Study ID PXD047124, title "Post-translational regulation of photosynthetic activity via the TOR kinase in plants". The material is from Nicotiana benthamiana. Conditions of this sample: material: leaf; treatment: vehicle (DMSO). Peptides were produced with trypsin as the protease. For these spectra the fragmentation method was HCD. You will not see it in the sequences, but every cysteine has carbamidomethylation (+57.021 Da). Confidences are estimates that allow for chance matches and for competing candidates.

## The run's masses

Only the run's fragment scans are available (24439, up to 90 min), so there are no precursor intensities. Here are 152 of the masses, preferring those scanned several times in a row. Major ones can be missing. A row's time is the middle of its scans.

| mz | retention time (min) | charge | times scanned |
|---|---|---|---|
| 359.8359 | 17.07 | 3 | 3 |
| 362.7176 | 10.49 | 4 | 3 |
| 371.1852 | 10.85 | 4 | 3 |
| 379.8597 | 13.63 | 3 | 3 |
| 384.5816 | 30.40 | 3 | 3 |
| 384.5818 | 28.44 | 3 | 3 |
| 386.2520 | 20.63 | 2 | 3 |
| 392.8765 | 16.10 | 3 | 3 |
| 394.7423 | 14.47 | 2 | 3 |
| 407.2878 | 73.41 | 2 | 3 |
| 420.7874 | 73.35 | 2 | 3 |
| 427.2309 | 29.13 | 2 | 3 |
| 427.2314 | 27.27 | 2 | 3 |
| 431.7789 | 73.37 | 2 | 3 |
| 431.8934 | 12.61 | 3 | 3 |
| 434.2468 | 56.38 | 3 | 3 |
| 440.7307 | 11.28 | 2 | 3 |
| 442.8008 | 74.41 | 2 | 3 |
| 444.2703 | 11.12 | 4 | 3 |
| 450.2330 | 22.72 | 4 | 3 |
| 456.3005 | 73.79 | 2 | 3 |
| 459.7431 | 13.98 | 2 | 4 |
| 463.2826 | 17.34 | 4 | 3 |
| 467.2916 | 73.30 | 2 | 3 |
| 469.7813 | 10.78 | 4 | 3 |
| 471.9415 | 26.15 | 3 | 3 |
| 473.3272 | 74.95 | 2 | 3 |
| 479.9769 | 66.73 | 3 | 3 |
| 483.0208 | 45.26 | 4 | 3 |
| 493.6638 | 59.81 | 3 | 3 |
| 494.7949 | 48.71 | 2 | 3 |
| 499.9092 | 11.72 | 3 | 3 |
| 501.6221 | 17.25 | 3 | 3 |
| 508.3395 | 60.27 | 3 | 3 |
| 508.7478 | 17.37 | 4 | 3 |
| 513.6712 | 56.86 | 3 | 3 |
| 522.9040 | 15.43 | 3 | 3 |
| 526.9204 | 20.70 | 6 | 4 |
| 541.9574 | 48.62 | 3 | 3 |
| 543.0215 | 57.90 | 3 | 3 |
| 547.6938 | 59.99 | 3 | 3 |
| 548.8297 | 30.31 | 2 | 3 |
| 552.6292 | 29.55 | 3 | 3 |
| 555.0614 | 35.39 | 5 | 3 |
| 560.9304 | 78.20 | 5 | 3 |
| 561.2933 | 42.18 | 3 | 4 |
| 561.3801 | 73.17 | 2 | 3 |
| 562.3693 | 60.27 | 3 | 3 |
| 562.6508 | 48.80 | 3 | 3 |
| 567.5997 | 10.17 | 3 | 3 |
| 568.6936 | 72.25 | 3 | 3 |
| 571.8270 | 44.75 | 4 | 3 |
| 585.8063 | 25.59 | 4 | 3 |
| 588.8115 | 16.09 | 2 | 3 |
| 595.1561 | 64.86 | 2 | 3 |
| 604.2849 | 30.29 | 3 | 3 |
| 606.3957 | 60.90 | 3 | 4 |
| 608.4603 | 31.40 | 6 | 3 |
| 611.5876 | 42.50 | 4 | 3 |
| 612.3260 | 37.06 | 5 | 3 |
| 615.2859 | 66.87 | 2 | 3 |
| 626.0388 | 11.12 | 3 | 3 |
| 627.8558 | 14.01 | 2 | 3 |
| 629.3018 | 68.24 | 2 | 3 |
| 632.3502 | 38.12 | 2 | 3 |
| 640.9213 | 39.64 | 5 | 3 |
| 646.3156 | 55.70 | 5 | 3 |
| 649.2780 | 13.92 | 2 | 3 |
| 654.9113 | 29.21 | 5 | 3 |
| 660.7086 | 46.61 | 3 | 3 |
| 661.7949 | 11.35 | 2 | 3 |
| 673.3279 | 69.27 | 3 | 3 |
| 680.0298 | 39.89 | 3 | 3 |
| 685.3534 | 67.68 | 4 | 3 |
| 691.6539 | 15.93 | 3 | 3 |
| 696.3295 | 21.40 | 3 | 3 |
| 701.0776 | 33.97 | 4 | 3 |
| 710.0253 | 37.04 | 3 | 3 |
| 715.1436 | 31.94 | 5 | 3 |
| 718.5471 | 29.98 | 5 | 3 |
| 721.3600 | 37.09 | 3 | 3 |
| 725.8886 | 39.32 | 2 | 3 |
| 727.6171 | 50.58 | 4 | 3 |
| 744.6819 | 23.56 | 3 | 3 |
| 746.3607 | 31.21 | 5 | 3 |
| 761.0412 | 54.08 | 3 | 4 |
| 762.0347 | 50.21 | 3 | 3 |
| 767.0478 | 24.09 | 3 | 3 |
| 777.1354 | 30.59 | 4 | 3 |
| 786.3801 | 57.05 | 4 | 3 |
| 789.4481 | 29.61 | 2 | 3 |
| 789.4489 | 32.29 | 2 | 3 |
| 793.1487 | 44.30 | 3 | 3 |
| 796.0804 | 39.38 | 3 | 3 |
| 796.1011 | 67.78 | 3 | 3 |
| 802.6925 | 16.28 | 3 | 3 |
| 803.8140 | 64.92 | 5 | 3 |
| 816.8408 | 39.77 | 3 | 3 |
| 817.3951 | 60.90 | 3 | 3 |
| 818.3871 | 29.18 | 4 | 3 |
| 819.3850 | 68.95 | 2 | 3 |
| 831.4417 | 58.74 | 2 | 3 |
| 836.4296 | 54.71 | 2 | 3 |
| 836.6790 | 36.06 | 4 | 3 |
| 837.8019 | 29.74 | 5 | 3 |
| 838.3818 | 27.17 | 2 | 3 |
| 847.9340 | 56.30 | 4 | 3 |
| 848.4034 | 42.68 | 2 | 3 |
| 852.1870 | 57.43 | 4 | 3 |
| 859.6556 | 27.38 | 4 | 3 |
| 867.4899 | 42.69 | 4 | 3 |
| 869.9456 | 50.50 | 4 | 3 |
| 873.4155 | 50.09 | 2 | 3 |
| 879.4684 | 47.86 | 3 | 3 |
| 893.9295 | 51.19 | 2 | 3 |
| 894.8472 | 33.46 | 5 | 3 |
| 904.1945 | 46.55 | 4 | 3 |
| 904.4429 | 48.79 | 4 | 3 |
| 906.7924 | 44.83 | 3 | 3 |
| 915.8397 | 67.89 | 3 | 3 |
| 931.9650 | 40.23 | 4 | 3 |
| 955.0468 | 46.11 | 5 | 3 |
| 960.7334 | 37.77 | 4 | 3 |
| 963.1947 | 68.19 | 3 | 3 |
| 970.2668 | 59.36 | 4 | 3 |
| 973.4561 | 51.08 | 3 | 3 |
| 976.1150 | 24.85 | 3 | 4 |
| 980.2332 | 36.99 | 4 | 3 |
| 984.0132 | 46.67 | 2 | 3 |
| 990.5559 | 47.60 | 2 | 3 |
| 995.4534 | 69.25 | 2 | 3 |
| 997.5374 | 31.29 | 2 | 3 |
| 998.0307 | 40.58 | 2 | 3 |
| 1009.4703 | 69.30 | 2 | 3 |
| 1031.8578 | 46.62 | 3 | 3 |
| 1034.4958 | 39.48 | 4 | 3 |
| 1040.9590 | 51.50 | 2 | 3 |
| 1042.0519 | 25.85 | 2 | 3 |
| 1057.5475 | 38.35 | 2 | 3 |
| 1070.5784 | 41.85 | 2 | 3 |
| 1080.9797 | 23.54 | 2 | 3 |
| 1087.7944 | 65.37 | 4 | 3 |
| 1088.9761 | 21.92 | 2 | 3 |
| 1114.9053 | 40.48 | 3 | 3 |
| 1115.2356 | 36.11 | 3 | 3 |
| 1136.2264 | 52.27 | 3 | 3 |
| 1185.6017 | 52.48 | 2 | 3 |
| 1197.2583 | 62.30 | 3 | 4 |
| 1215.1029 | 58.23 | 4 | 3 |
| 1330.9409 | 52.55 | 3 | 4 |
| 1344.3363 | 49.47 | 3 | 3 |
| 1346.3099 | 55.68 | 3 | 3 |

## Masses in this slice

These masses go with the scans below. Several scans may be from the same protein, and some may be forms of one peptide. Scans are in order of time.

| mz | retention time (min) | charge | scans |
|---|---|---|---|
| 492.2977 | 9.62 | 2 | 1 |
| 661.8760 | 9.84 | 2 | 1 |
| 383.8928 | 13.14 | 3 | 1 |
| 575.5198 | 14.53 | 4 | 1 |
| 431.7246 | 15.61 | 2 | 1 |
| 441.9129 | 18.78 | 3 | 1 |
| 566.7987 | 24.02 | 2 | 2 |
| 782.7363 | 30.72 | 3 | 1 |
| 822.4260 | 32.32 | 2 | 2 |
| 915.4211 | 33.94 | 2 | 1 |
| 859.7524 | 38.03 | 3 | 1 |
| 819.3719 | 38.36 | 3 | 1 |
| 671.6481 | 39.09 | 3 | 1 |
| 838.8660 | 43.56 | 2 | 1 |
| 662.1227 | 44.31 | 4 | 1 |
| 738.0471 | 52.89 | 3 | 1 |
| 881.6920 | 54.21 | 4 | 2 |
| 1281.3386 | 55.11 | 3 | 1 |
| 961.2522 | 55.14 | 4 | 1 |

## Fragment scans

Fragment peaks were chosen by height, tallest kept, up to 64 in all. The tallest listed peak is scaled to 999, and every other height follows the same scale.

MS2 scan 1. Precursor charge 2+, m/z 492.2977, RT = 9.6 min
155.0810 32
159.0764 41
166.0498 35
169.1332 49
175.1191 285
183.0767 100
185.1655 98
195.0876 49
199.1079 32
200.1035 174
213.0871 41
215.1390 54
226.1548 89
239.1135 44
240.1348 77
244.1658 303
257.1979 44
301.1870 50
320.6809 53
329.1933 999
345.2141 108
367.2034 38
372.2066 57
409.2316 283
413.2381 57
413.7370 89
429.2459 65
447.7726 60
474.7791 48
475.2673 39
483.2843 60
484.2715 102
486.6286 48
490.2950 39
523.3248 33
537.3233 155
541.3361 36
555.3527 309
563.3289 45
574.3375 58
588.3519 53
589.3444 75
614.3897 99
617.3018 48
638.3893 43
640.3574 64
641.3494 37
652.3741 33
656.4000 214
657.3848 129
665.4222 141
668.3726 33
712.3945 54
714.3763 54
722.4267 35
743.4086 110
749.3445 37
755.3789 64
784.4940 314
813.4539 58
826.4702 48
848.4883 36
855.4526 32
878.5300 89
Annotated peaks:
183.0767  b2-NH3
200.1035  b2
226.1548  y2-H2O
244.1658  y2
345.2141  y3
413.2381  int TPIT
429.2459  b4
447.7726  y8-H2O²⁺
555.3527  y5
638.3893  y6-H2O
656.4000  y6
722.4267  b7-H2O
784.4940  y7
Peptide: AQKTPITPK
ID confidence: 99%

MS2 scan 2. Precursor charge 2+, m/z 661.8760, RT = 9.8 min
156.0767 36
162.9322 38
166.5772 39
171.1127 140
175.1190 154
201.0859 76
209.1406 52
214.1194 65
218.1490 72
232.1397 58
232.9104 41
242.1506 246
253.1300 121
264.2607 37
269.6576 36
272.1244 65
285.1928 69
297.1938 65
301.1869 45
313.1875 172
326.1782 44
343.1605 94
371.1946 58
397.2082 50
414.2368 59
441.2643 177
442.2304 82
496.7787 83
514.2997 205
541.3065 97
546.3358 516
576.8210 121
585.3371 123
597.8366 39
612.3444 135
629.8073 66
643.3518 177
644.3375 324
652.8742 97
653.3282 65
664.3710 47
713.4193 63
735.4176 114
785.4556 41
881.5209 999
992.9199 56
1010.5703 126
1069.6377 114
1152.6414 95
Annotated peaks:
171.1127  b2
201.0859  int AQ[Deamidated]
214.1194  int AAA
218.1490  y2
242.1506  b3
272.1244  int AAQ[Deamidated]
285.1928  a4
297.1938  int PAK
313.1875  b4
343.1605  int AAAQ[Deamidated]
414.2368  a5
441.2643  y9²⁺
442.2304  b5
514.2997  y5
541.3065  y11²⁺
576.8210  y12²⁺
585.3371  y6
612.3444  y13²⁺
652.8742  precursor-H2O²⁺
881.5209  y9
1010.5703  y10
1152.6414  y12
Peptide: VAAAQ[Deamidated]PAKAPQAAK
ID confidence: 99%

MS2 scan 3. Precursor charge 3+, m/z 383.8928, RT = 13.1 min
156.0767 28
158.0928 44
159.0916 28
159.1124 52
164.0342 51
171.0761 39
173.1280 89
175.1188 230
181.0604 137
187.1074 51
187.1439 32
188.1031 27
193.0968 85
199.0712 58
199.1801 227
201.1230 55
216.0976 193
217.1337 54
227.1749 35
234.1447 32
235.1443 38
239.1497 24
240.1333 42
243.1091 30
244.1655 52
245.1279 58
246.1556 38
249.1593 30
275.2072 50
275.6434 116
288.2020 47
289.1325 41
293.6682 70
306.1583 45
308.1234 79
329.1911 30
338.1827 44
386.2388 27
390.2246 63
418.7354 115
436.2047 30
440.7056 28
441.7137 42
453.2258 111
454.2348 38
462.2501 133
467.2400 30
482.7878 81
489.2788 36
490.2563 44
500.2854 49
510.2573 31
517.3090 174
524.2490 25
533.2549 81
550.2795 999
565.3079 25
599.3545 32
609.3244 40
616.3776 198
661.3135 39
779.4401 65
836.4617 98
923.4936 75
Annotated peaks:
199.1801  a2
227.1749  b2
275.2072  y2
308.1234  int SGY
386.2388  y3-NH3
390.2246  y6²⁺
418.7354  y7²⁺
462.2501  y8²⁺
500.2854  y4-NH3
517.3090  y4
599.3545  y5-NH3
616.3776  y5
779.4401  y6
836.4617  y7
923.4936  y8
Peptide: LLSGYVNQKK
ID confidence: 99%

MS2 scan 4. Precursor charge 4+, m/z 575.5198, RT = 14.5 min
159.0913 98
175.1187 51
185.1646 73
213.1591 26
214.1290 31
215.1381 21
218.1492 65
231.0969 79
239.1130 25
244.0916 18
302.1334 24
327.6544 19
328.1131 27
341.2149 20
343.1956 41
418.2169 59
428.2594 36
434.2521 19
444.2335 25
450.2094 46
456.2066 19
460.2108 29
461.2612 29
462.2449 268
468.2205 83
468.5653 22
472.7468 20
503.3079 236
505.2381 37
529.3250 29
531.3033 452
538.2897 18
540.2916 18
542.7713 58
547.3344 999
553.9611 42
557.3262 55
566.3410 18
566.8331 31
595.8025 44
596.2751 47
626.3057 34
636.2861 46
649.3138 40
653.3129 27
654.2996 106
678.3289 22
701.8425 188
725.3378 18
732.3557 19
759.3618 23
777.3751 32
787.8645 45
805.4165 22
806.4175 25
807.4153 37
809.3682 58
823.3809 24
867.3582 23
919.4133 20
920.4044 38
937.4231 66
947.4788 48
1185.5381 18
Annotated peaks:
159.0913  Imm-W
218.1492  y2
239.1130  b2
244.0916  int AGD
327.6544  b6²⁺
328.1131  int DPD
343.1956  int IQT
450.2094  b5-H2O
456.2066  int PDDK
468.2205  b5
538.2897  y10²⁺
595.8025  y11²⁺
626.3057  a6
636.2861  b6-H2O
649.3138  y6
653.3129  y12²⁺
654.2996  b6
701.8425  y13²⁺
725.3378  b7
759.3618  y14²⁺
777.3751  y7
787.8645  y15²⁺
823.3809  y16²⁺
947.4788  y9
Peptide: HTAGTWAGDPDDKGIQTTNDAK
ID confidence: 99%

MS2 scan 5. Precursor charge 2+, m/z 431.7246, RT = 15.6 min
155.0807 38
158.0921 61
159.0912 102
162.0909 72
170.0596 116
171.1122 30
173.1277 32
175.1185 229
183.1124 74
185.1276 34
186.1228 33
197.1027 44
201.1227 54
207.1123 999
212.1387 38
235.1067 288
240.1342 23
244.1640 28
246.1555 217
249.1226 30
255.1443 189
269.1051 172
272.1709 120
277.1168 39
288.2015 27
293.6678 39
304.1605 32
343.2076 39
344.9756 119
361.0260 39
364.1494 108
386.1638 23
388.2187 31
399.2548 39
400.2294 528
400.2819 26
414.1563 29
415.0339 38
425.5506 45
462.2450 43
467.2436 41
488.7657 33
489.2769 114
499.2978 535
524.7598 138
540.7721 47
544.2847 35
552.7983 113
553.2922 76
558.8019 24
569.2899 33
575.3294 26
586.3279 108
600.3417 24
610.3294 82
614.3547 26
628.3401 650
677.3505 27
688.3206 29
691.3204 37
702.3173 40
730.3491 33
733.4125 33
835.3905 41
Annotated peaks:
158.0921  y1-NH3
175.1185  y1
207.1123  a2
235.1067  b2
249.1226  int FE-CO
255.1443  y2-NH3
272.1709  y2
277.1168  int FE
343.2076  y3
364.1494  b3
400.2294  y4
499.2978  y5
610.3294  y6-H2O
628.3401  y6
Peptide: SFEVGAPR
ID confidence: 99%

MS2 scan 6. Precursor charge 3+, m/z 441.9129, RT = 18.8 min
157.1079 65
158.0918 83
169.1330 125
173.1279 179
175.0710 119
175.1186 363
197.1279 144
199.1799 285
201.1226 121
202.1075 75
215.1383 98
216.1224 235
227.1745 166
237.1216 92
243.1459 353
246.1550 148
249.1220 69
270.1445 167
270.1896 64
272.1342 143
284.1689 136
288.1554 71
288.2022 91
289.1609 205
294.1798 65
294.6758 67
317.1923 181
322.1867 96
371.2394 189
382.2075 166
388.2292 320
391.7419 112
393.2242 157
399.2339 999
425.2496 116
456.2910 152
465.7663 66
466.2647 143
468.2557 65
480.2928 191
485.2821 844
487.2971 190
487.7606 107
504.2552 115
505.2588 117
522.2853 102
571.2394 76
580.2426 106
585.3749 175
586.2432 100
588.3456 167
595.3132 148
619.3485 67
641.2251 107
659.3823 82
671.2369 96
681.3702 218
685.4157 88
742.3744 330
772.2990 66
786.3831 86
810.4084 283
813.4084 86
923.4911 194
Annotated peaks:
175.0710  b2
270.1445  b3-H2O
284.1689  y2
288.1554  b3
289.1609  y5-NH3²⁺
480.2928  y4
681.3702  y6
810.4084  y7
923.4911  y8
Peptide: SSLLLQ[Deamidated]SNPVHK
ID confidence: 80%
Also possible: SSLLLQSN[Deamidated]PVHK [10%]

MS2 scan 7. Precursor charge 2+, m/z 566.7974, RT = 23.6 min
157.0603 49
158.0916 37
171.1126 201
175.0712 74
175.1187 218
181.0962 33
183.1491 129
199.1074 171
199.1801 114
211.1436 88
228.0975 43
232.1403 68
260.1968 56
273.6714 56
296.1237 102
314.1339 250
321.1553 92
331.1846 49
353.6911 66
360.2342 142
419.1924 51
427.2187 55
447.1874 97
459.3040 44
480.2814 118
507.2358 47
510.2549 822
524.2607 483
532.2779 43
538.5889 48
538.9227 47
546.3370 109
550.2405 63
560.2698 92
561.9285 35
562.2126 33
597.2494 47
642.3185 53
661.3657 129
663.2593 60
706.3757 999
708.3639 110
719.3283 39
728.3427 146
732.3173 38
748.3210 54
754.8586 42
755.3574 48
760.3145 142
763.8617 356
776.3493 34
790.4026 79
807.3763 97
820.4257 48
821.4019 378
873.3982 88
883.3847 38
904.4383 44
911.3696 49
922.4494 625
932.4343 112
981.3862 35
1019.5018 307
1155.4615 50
Annotated peaks:
171.1126  int PT-CO
181.0962  int PT-H2O
183.1491  a2
199.1074  int PT
211.1436  b2
260.1968  y2
296.1237  int PTD-H2O
314.1339  int PTD
353.6911  y6²⁺
427.2187  b4
447.1874  int PEGY
480.2814  y4
510.2549  y9²⁺
560.2698  int PEGYI
597.2494  int PTDPEG
706.3757  y6
821.4019  y7
873.3982  b8
904.4383  y8-H2O
922.4494  y8
1019.5018  y9
Peptide: IPTDPEGYIK
ID confidence: 99%

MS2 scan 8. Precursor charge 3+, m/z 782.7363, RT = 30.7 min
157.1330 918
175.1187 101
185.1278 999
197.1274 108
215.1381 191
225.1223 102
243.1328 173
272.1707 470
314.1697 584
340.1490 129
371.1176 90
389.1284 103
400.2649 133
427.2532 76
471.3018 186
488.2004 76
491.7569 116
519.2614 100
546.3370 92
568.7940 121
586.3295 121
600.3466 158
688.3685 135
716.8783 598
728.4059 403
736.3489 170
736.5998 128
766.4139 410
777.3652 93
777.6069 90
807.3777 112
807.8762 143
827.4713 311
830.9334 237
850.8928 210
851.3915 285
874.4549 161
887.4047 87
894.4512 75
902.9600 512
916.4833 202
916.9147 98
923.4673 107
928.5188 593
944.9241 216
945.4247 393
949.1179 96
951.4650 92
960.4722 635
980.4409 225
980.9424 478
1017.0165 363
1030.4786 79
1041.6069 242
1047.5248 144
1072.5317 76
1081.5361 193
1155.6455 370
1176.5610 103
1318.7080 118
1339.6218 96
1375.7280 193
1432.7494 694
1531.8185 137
Annotated peaks:
157.1330  a2
175.1187  y1
185.1278  b2
197.1274  int LT-H2O
215.1381  int LT
225.1223  int LE-H2O
243.1328  int LE
272.1707  y2
314.1697  b3
389.1284  int DGSE
400.2649  y3
427.2532  b4
471.3018  y4
600.3466  y5
688.3685  y12²⁺
716.8783  y13²⁺
728.4059  y6
766.4139  y14²⁺
827.4713  y7
830.9334  y15²⁺
874.4549  y16²⁺
894.4512  y17-NH3²⁺
902.9600  y17²⁺
928.5188  y8
951.4650  y18-H2O²⁺
960.4722  y18²⁺
1017.0165  y19²⁺
1041.6069  y9
1072.5317  y20-H2O²⁺
1081.5361  y20²⁺
1155.6455  y10
1318.7080  y11
1375.7280  y12
1432.7494  y13
1531.8185  y14
Peptide: ALELDGSEVGGYNLTVQEAKPR
ID confidence: 99%

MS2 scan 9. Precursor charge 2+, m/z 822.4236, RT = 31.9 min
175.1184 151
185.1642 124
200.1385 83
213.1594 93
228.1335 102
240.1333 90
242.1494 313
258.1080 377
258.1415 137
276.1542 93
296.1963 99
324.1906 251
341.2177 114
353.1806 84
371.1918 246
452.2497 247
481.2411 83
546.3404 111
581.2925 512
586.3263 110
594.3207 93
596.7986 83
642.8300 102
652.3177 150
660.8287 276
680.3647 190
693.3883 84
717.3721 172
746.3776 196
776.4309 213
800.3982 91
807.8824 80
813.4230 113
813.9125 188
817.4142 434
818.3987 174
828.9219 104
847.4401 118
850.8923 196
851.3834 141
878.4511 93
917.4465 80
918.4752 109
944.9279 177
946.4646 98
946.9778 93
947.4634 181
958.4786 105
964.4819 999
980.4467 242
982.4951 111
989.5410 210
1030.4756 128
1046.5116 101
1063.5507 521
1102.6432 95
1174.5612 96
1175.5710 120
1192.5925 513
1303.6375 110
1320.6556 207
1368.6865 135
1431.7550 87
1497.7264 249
Annotated peaks:
185.1642  int VI-CO
213.1594  int VI
242.1494  int IQ
258.1080  int QE
258.1415  y2-H2O
276.1542  y2
296.1963  a3
324.1906  b3
341.2177  int VIQ
353.1806  int IQE-H2O
371.1918  int IQE
452.2497  b4
581.2925  b5
596.7986  y10²⁺
652.3177  y11-NH3²⁺
660.8287  y11²⁺
680.3647  b6
717.3721  y12²⁺
746.3776  y6
813.4230  precursor-H2O²⁺
813.9125  precursor-NH3²⁺
817.4142  y7
946.4646  y8-H2O
947.4634  y8-NH3
964.4819  y8
1063.5507  y9
1175.5710  y10-NH3
1192.5925  y10
1320.6556  y11
1368.6865  b12
1497.7264  b13
Peptide: [Gln->pyro-Glu]-QVIQEVFANREAEK
ID confidence: 99%

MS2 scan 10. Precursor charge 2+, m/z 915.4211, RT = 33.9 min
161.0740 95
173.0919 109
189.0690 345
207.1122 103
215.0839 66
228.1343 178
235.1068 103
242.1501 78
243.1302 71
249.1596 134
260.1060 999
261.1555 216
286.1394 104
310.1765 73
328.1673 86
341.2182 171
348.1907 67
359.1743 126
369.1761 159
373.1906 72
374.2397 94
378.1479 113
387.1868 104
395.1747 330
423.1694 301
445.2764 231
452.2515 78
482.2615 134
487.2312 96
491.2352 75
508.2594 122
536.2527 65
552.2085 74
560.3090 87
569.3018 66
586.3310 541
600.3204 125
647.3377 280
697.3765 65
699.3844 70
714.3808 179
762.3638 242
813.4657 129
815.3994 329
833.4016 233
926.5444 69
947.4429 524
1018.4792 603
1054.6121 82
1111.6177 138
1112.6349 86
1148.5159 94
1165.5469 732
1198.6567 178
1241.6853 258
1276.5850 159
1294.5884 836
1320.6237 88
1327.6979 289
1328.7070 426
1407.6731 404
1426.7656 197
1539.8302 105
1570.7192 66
Annotated peaks: no ion series assigned
Peptide: no confident match

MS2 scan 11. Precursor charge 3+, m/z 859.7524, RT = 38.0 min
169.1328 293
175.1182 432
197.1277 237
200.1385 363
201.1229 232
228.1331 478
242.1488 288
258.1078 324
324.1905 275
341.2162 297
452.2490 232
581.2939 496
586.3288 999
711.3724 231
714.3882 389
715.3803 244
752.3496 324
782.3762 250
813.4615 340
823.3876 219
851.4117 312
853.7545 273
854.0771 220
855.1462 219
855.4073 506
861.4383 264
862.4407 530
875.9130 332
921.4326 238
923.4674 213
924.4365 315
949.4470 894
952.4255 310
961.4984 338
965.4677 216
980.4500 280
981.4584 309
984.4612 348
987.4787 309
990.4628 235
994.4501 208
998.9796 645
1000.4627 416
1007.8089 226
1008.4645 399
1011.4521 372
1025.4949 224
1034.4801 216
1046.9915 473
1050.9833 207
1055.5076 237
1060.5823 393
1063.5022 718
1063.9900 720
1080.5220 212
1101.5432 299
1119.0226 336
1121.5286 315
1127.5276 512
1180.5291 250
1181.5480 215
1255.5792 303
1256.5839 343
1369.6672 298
Relative to scan 9, the neutral mass is about 933.40 Da heavier. Recurring here: scan 9's b3, b4 and b5. Moved by the same mass, divided by the ion's charge: scan 9's y10²⁺ to 1063.5022 (y18²⁺ here), y11²⁺ to 1127.5276 (y19²⁺ here).
Annotated peaks:
324.1905  b3
341.2162  int VIQ
452.2490  b4
581.2939  b5
752.3496  y6
823.3876  y7
853.7545  precursor-H2O³⁺
854.0771  precursor-NH3³⁺
875.9130  y15²⁺
949.4470  y16²⁺
952.4255  y8
990.4628  y17-NH3²⁺
998.9796  y17²⁺
1063.5022  y18²⁺
1080.5220  y9
1119.0226  y19-NH3²⁺
1127.5276  y19²⁺
Peptide: [Gln->pyro-Glu]-QVIQEVFANREAEKEAFEEAEK
ID confidence: 90%

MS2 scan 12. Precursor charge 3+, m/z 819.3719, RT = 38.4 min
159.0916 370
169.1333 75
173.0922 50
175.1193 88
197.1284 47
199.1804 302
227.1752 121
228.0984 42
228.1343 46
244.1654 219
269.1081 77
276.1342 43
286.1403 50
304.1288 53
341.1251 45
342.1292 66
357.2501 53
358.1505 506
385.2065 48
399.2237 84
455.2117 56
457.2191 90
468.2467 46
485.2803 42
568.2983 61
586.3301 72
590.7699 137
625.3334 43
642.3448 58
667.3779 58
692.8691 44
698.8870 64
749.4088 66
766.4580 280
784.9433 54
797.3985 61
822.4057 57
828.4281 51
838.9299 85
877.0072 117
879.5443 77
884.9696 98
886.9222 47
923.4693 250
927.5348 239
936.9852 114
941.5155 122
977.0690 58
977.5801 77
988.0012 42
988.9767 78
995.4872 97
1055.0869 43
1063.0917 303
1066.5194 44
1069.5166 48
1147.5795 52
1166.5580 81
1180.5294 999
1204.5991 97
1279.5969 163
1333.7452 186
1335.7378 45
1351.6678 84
Annotated peaks:
468.2467  y8²⁺
822.4057  y7
988.9767  y17²⁺
1147.5795  y10
1204.5991  y11
1351.6678  y12
Peptide: FGGDTPYSFMFGPDICGTQTKK with an M+2 precursor
ID confidence: 75%

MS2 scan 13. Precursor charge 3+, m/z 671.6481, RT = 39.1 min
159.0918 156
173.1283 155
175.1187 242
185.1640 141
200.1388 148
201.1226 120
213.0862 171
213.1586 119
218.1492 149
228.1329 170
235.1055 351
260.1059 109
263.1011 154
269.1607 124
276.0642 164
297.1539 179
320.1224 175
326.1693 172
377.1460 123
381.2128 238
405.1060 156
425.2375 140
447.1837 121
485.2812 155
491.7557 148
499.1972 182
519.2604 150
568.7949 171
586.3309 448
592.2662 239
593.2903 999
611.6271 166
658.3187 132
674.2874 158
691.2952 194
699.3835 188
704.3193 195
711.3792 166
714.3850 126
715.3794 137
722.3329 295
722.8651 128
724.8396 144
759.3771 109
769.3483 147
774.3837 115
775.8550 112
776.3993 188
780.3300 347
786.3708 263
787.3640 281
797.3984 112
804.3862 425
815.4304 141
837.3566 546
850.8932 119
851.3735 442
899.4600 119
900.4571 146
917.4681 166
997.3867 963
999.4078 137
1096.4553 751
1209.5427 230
Annotated peaks:
185.1640  int LV-CO
200.1388  y2-H2O
201.1226  y2-NH3
213.0862  int PD
213.1586  int LV
218.1492  y2
228.1329  int NI
235.1055  int YA
260.1059  int VC
263.1011  int FD
276.0642  int CD
377.1460  int FDN
381.2128  y3
405.1060  int CDE
447.1837  int PDYA
499.1972  y8²⁺
593.2903  y5
691.2952  b7
704.3193  y6-H2O
722.3329  y6
786.3708  b8-H2O
787.3640  b8-NH3
804.3862  b8
837.3566  y7
899.4600  b9-H2O
917.4681  b9
997.3867  y8
1096.4553  y9
1209.5427  y10
Peptide: AGSVFDNILVCDEPDYAK
ID confidence: 98%

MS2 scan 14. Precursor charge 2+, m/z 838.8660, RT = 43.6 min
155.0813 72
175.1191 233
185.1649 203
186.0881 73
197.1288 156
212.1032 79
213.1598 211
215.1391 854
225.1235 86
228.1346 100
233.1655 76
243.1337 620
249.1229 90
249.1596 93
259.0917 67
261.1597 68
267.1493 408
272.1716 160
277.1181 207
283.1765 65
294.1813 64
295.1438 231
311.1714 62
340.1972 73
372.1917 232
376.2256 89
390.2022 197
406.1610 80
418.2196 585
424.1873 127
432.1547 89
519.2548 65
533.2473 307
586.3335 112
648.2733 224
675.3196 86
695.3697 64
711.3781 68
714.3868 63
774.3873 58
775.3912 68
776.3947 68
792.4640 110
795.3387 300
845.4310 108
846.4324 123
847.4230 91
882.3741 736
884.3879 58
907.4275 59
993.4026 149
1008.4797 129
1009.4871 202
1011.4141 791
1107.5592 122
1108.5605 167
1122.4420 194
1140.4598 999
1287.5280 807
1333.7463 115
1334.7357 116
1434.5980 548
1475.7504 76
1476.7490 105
Annotated peaks:
175.1191  y1
215.1391  a2
225.1235  b2-H2O
233.1655  int IF-CO
243.1337  b2
249.1229  int FE-CO
259.0917  int EE
261.1597  int IF
267.1493  int FF-CO
277.1181  int FE
295.1438  int FF
372.1917  b3-H2O
390.2022  b3
406.1610  int FEE
418.2196  y3
424.1873  int FFE
519.2548  b4-H2O
533.2473  y4
648.2733  y5
795.3387  y6
993.4026  y8-H2O
1011.4141  y8
1122.4420  y9-H2O
1140.4598  y9
1287.5280  y10
1434.5980  y11
Peptide: EIFFEESFDDGWR
ID confidence: 99%

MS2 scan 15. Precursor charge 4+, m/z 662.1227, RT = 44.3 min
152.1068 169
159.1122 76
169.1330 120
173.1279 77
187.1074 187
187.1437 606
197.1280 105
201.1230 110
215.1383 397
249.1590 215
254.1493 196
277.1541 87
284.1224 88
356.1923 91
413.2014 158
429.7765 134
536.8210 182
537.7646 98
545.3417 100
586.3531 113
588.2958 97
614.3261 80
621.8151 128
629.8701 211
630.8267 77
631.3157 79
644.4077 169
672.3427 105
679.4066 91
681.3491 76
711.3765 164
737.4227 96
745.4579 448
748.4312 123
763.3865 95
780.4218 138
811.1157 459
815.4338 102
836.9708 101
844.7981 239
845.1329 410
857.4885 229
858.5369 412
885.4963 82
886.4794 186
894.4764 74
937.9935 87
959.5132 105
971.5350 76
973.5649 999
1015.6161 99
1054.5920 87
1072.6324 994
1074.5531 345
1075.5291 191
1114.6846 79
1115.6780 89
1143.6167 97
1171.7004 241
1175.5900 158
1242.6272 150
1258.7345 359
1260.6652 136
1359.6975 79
Annotated peaks:
159.1122  int VS-CO
173.1279  int TV-CO
187.1074  int VS
187.1437  a2
197.1280  b2-H2O
201.1230  int TV
215.1383  b2
249.1590  y6³⁺
254.1493  b3-H2O
413.2014  int PTVD
429.7765  y7²⁺
536.8210  y9²⁺
545.3417  y4
586.3531  y10²⁺
629.8701  y11²⁺
644.4077  y5
679.4066  y12²⁺
745.4579  y6
748.4312  y20³⁺
811.1157  y22³⁺
844.7981  y23³⁺
845.1329  y23³⁺+i
858.5369  y7
885.4963  y16²⁺
894.4764  b17²⁺
973.5649  y8
1072.6324  y9
1171.7004  y10
1258.7345  y11
Peptide: LTGMAFRVPTVDVSVVDLTVRLEK
ID confidence: 99%

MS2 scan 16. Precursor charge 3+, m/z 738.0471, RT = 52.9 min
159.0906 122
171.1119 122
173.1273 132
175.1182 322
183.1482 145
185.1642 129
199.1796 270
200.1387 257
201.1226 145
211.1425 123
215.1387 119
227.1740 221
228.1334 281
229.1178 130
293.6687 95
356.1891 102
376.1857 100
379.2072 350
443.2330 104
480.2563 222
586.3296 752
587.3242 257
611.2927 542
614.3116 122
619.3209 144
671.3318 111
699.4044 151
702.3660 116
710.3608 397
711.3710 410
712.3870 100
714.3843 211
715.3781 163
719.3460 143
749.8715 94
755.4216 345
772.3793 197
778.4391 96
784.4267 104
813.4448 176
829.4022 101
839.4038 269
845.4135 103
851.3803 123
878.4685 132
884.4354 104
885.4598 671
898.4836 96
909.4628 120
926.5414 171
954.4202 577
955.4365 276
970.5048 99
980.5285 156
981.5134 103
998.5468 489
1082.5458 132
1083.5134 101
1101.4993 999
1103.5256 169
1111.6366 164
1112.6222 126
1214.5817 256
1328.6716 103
Annotated peaks:
175.1182  y1
199.1796  int LL-CO
201.1226  int EV-CO
215.1387  b2
227.1740  int LL
229.1178  int EV
376.1857  int IFD
379.2072  y3
443.2330  b8²⁺
480.2563  y4
611.2927  y5
710.3608  y6
772.3793  b7
839.4038  y7
885.4598  b8
954.4202  y8
980.5285  b9-H2O
981.5134  b9-NH3
998.5468  b9
1101.4993  y9
1111.6366  b10
1214.5817  y10
Peptide: ITKENDALLIFDEVMTGFR
ID confidence: 99%

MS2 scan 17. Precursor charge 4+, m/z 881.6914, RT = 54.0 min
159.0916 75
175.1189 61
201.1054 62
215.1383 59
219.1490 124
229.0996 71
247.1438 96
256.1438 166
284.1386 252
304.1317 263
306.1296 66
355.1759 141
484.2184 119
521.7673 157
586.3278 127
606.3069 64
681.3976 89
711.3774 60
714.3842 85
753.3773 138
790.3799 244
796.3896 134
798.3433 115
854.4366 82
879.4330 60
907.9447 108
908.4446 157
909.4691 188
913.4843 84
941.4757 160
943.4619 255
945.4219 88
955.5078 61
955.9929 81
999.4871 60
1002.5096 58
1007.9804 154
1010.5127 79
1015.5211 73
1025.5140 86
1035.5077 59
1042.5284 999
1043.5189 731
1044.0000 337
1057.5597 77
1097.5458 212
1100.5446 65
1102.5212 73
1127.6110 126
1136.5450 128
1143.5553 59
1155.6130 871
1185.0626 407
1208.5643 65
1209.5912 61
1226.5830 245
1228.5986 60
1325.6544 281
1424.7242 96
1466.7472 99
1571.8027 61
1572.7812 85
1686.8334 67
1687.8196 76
Annotated peaks:
159.0916  Imm-W
219.1490  a2
247.1438  b2
256.1438  int PW-CO
284.1386  int PW
355.1759  int PWA
484.2184  int PWAE
521.7673  b9²⁺
606.3069  y5
753.3773  y6
790.3799  y22³⁺
879.4330  y16²⁺
907.9447  y17²⁺
908.4446  y17²⁺+i
909.4691  y8
913.4843  b8
943.4619  y18²⁺
1007.9804  y19²⁺
1010.5127  y9
1025.5140  b9-NH3
1042.5284  b9
1097.5458  y10
1136.5450  y21²⁺
1155.6130  b10
1185.0626  y22²⁺
1208.5643  y11-H2O
1226.5830  y11
1325.6544  y12
1424.7242  y13
1571.8027  y14
1686.8334  y15
Peptide: VFGIRNPEEIPWAEAGADFVVESTGVFTDKDK
ID confidence: 99%

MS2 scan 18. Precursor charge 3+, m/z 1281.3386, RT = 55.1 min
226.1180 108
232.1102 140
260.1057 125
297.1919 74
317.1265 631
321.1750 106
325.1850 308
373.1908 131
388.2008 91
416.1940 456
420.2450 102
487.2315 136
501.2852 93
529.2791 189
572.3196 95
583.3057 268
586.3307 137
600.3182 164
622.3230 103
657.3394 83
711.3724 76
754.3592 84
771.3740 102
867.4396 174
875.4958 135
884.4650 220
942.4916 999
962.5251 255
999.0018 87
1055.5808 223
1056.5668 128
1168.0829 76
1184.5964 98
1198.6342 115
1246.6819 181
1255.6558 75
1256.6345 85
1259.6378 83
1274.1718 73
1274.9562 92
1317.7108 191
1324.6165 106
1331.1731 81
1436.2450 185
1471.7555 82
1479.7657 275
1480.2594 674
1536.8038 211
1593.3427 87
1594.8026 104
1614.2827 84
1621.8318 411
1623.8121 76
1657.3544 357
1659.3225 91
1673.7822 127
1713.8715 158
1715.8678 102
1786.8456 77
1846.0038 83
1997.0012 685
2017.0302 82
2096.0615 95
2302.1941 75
Annotated peaks:
232.1102  int VC-CO
260.1057  int VC
317.1265  b3
321.1750  y3
373.1908  int CVI
388.2008  a4
416.1940  b4
420.2450  y4
501.2852  a5
529.2791  b5
572.3196  a6
583.3057  y5
600.3182  b6
622.3230  int PYVYV
657.3394  b7
754.3592  b8-NH3
771.3740  b8
867.4396  b9-NH3
884.4650  b9
942.4916  y8
999.0018  y17²⁺
1055.5808  y9
1184.5964  y10
1255.6558  y11
1331.1731  y23²⁺
1436.2450  y25²⁺
1479.7657  y26²⁺
1480.2594  y26²⁺+i
1593.3427  y28²⁺
1621.8318  y29²⁺
1657.3544  y30²⁺
1673.7822  y14
1713.8715  y31²⁺
1786.8456  y15
1846.0038  b18
1997.0012  y17
2096.0615  y18
Peptide: GVCVIAGNISPIDVITHVPILCEEAEIPYVYVSSK
ID confidence: 90%

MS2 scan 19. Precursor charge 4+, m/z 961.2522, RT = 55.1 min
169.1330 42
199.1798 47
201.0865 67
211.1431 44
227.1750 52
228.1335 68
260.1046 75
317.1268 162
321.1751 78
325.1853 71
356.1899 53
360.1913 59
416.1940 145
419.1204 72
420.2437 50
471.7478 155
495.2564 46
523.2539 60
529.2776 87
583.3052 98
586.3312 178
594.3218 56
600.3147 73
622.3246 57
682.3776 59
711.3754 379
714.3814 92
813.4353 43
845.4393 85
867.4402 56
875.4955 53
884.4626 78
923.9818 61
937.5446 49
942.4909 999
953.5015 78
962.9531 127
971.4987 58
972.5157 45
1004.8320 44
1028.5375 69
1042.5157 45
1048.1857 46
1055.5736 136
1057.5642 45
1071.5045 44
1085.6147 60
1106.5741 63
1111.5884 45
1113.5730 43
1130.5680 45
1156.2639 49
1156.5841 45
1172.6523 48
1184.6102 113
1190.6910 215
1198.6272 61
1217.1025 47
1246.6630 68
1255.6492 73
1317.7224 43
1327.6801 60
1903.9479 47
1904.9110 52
The same neutral mass as scan 18, at another charge and at about the same time. Shared peaks include that scan's b9, y3, y4, y5, y8, y9, y10 and y11.
Annotated peaks:
199.1798  int IL-CO
201.0865  int EA
211.1431  int PI
227.1750  int IL
228.1335  int NI
260.1046  int VC
317.1268  b3
321.1751  y3
356.1899  int IAGN
360.1913  int PYV
416.1940  b4
419.1204  int CEE
420.2437  y4
471.7478  y8²⁺
523.2539  int PYVY
529.2776  b5
583.3052  y5
600.3147  b6
622.3246  int PYVYV
682.3776  y6
845.4393  y7
867.4402  b9-NH3
884.4626  b9
942.4909  y8
971.4987  b10
1055.5736  y9
1184.6102  y10
1255.6492  y11
Peptide: GVCVIAGNISPIDVITHVPILCEEAEIPYVYVSSK
ID confidence: 90%

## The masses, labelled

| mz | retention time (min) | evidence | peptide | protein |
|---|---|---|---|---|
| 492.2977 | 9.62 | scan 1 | AQKTPITPK | Nucleolin 1 isoform X1 (A0A1U7WV45) |
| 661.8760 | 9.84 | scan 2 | VAAAQ[Deamidated]PAKAPQAAK | Nucleolin 1 isoform X1 (A0A1U7WV45) |
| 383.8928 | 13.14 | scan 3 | LLSGYVNQKK | Calreticulin (A0A1U7XIC5) |
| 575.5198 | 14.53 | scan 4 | HTAGTWAGDPDDKGIQTTNDAK | Calreticulin (A0A1U7XIC5) |
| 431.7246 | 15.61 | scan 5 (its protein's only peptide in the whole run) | SFEVGAPR | Pollen-specific protein SF3-like (A0A1U7XH26) (rests on one peptide) |
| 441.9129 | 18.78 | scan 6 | SSLLLQ[Deamidated]SNPVHK (site uncertain) | Probable glutathione S-transferase (A0A1U7VUK4) |
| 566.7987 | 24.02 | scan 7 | IPTDPEGYIK | Nucleolin 1 isoform X1 (A0A1U7WV45) |
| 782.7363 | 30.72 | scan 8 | ALELDGSEVGGYNLTVQEAKPR | Nucleolin 1 isoform X1 (A0A1U7WV45) |
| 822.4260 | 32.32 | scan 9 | [Gln->pyro-Glu]-QVIQEVFANREAEK | Calreticulin (A0A1U7XIC5) |
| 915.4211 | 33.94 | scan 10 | no label | - |
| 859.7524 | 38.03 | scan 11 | [Gln->pyro-Glu]-QVIQEVFANREAEKEAFEEAEK | Calreticulin (A0A1U7XIC5) |
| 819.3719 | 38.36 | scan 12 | FGGDTPYSFMFGPDICGTQTKK with an M+2 precursor (uncertain) | Calreticulin (A0A1U7XIC5), if the peptide is right |
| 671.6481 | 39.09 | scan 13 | AGSVFDNILVCDEPDYAK | Calreticulin (A0A1U7XIC5) |
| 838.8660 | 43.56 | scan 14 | EIFFEESFDDGWR | Calreticulin (A0A1U7XIC5) |
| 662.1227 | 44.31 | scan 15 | LTGMAFRVPTVDVSVVDLTVRLEK | GAPC |
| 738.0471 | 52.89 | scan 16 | ITKENDALLIFDEVMTGFR | glutamate-1-semialdehyde 2,1-aminomutase (A0A1U7XTS3) |
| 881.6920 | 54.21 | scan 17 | VFGIRNPEEIPWAEAGADFVVESTGVFTDKDK | GAPC |
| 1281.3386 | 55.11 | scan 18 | GVCVIAGNISPIDVITHVPILCEEAEIPYVYVSSK | H/ACA ribonucleoprotein complex subunit 2 (A0A1U7Y3F1) |
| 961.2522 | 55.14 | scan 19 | GVCVIAGNISPIDVITHVPILCEEAEIPYVYVSSK | H/ACA ribonucleoprotein complex subunit 2 (A0A1U7Y3F1) |

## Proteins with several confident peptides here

- Scans 1, 2, 7 and 8: 4 peptides of Nucleolin 1 isoform X1 (LOC104227888, A0A1U7WV45, Nicotiana sylvestris). These scans cover residues 226-239, 349-357, 499-508 and 526-547 of its 628 residues.
- Scans 3, 4, 9, 11, 13 and 14: 6 peptides of Calreticulin (LOC104234366, A0A1U7XIC5, Nicotiana sylvestris). These scans cover residues 34-46, 66-87, 126-135 and 338-377 of its 426 residues. Scan 12 may belong here too.
- Scans 15 and 17: 2 peptides of Glyceraldehyde-3-phosphate dehydrogenase, cytosolic (GAPC, P09094, Nicotiana tabacum). These scans cover residues 67-98 and 219-242 of its 326 residues.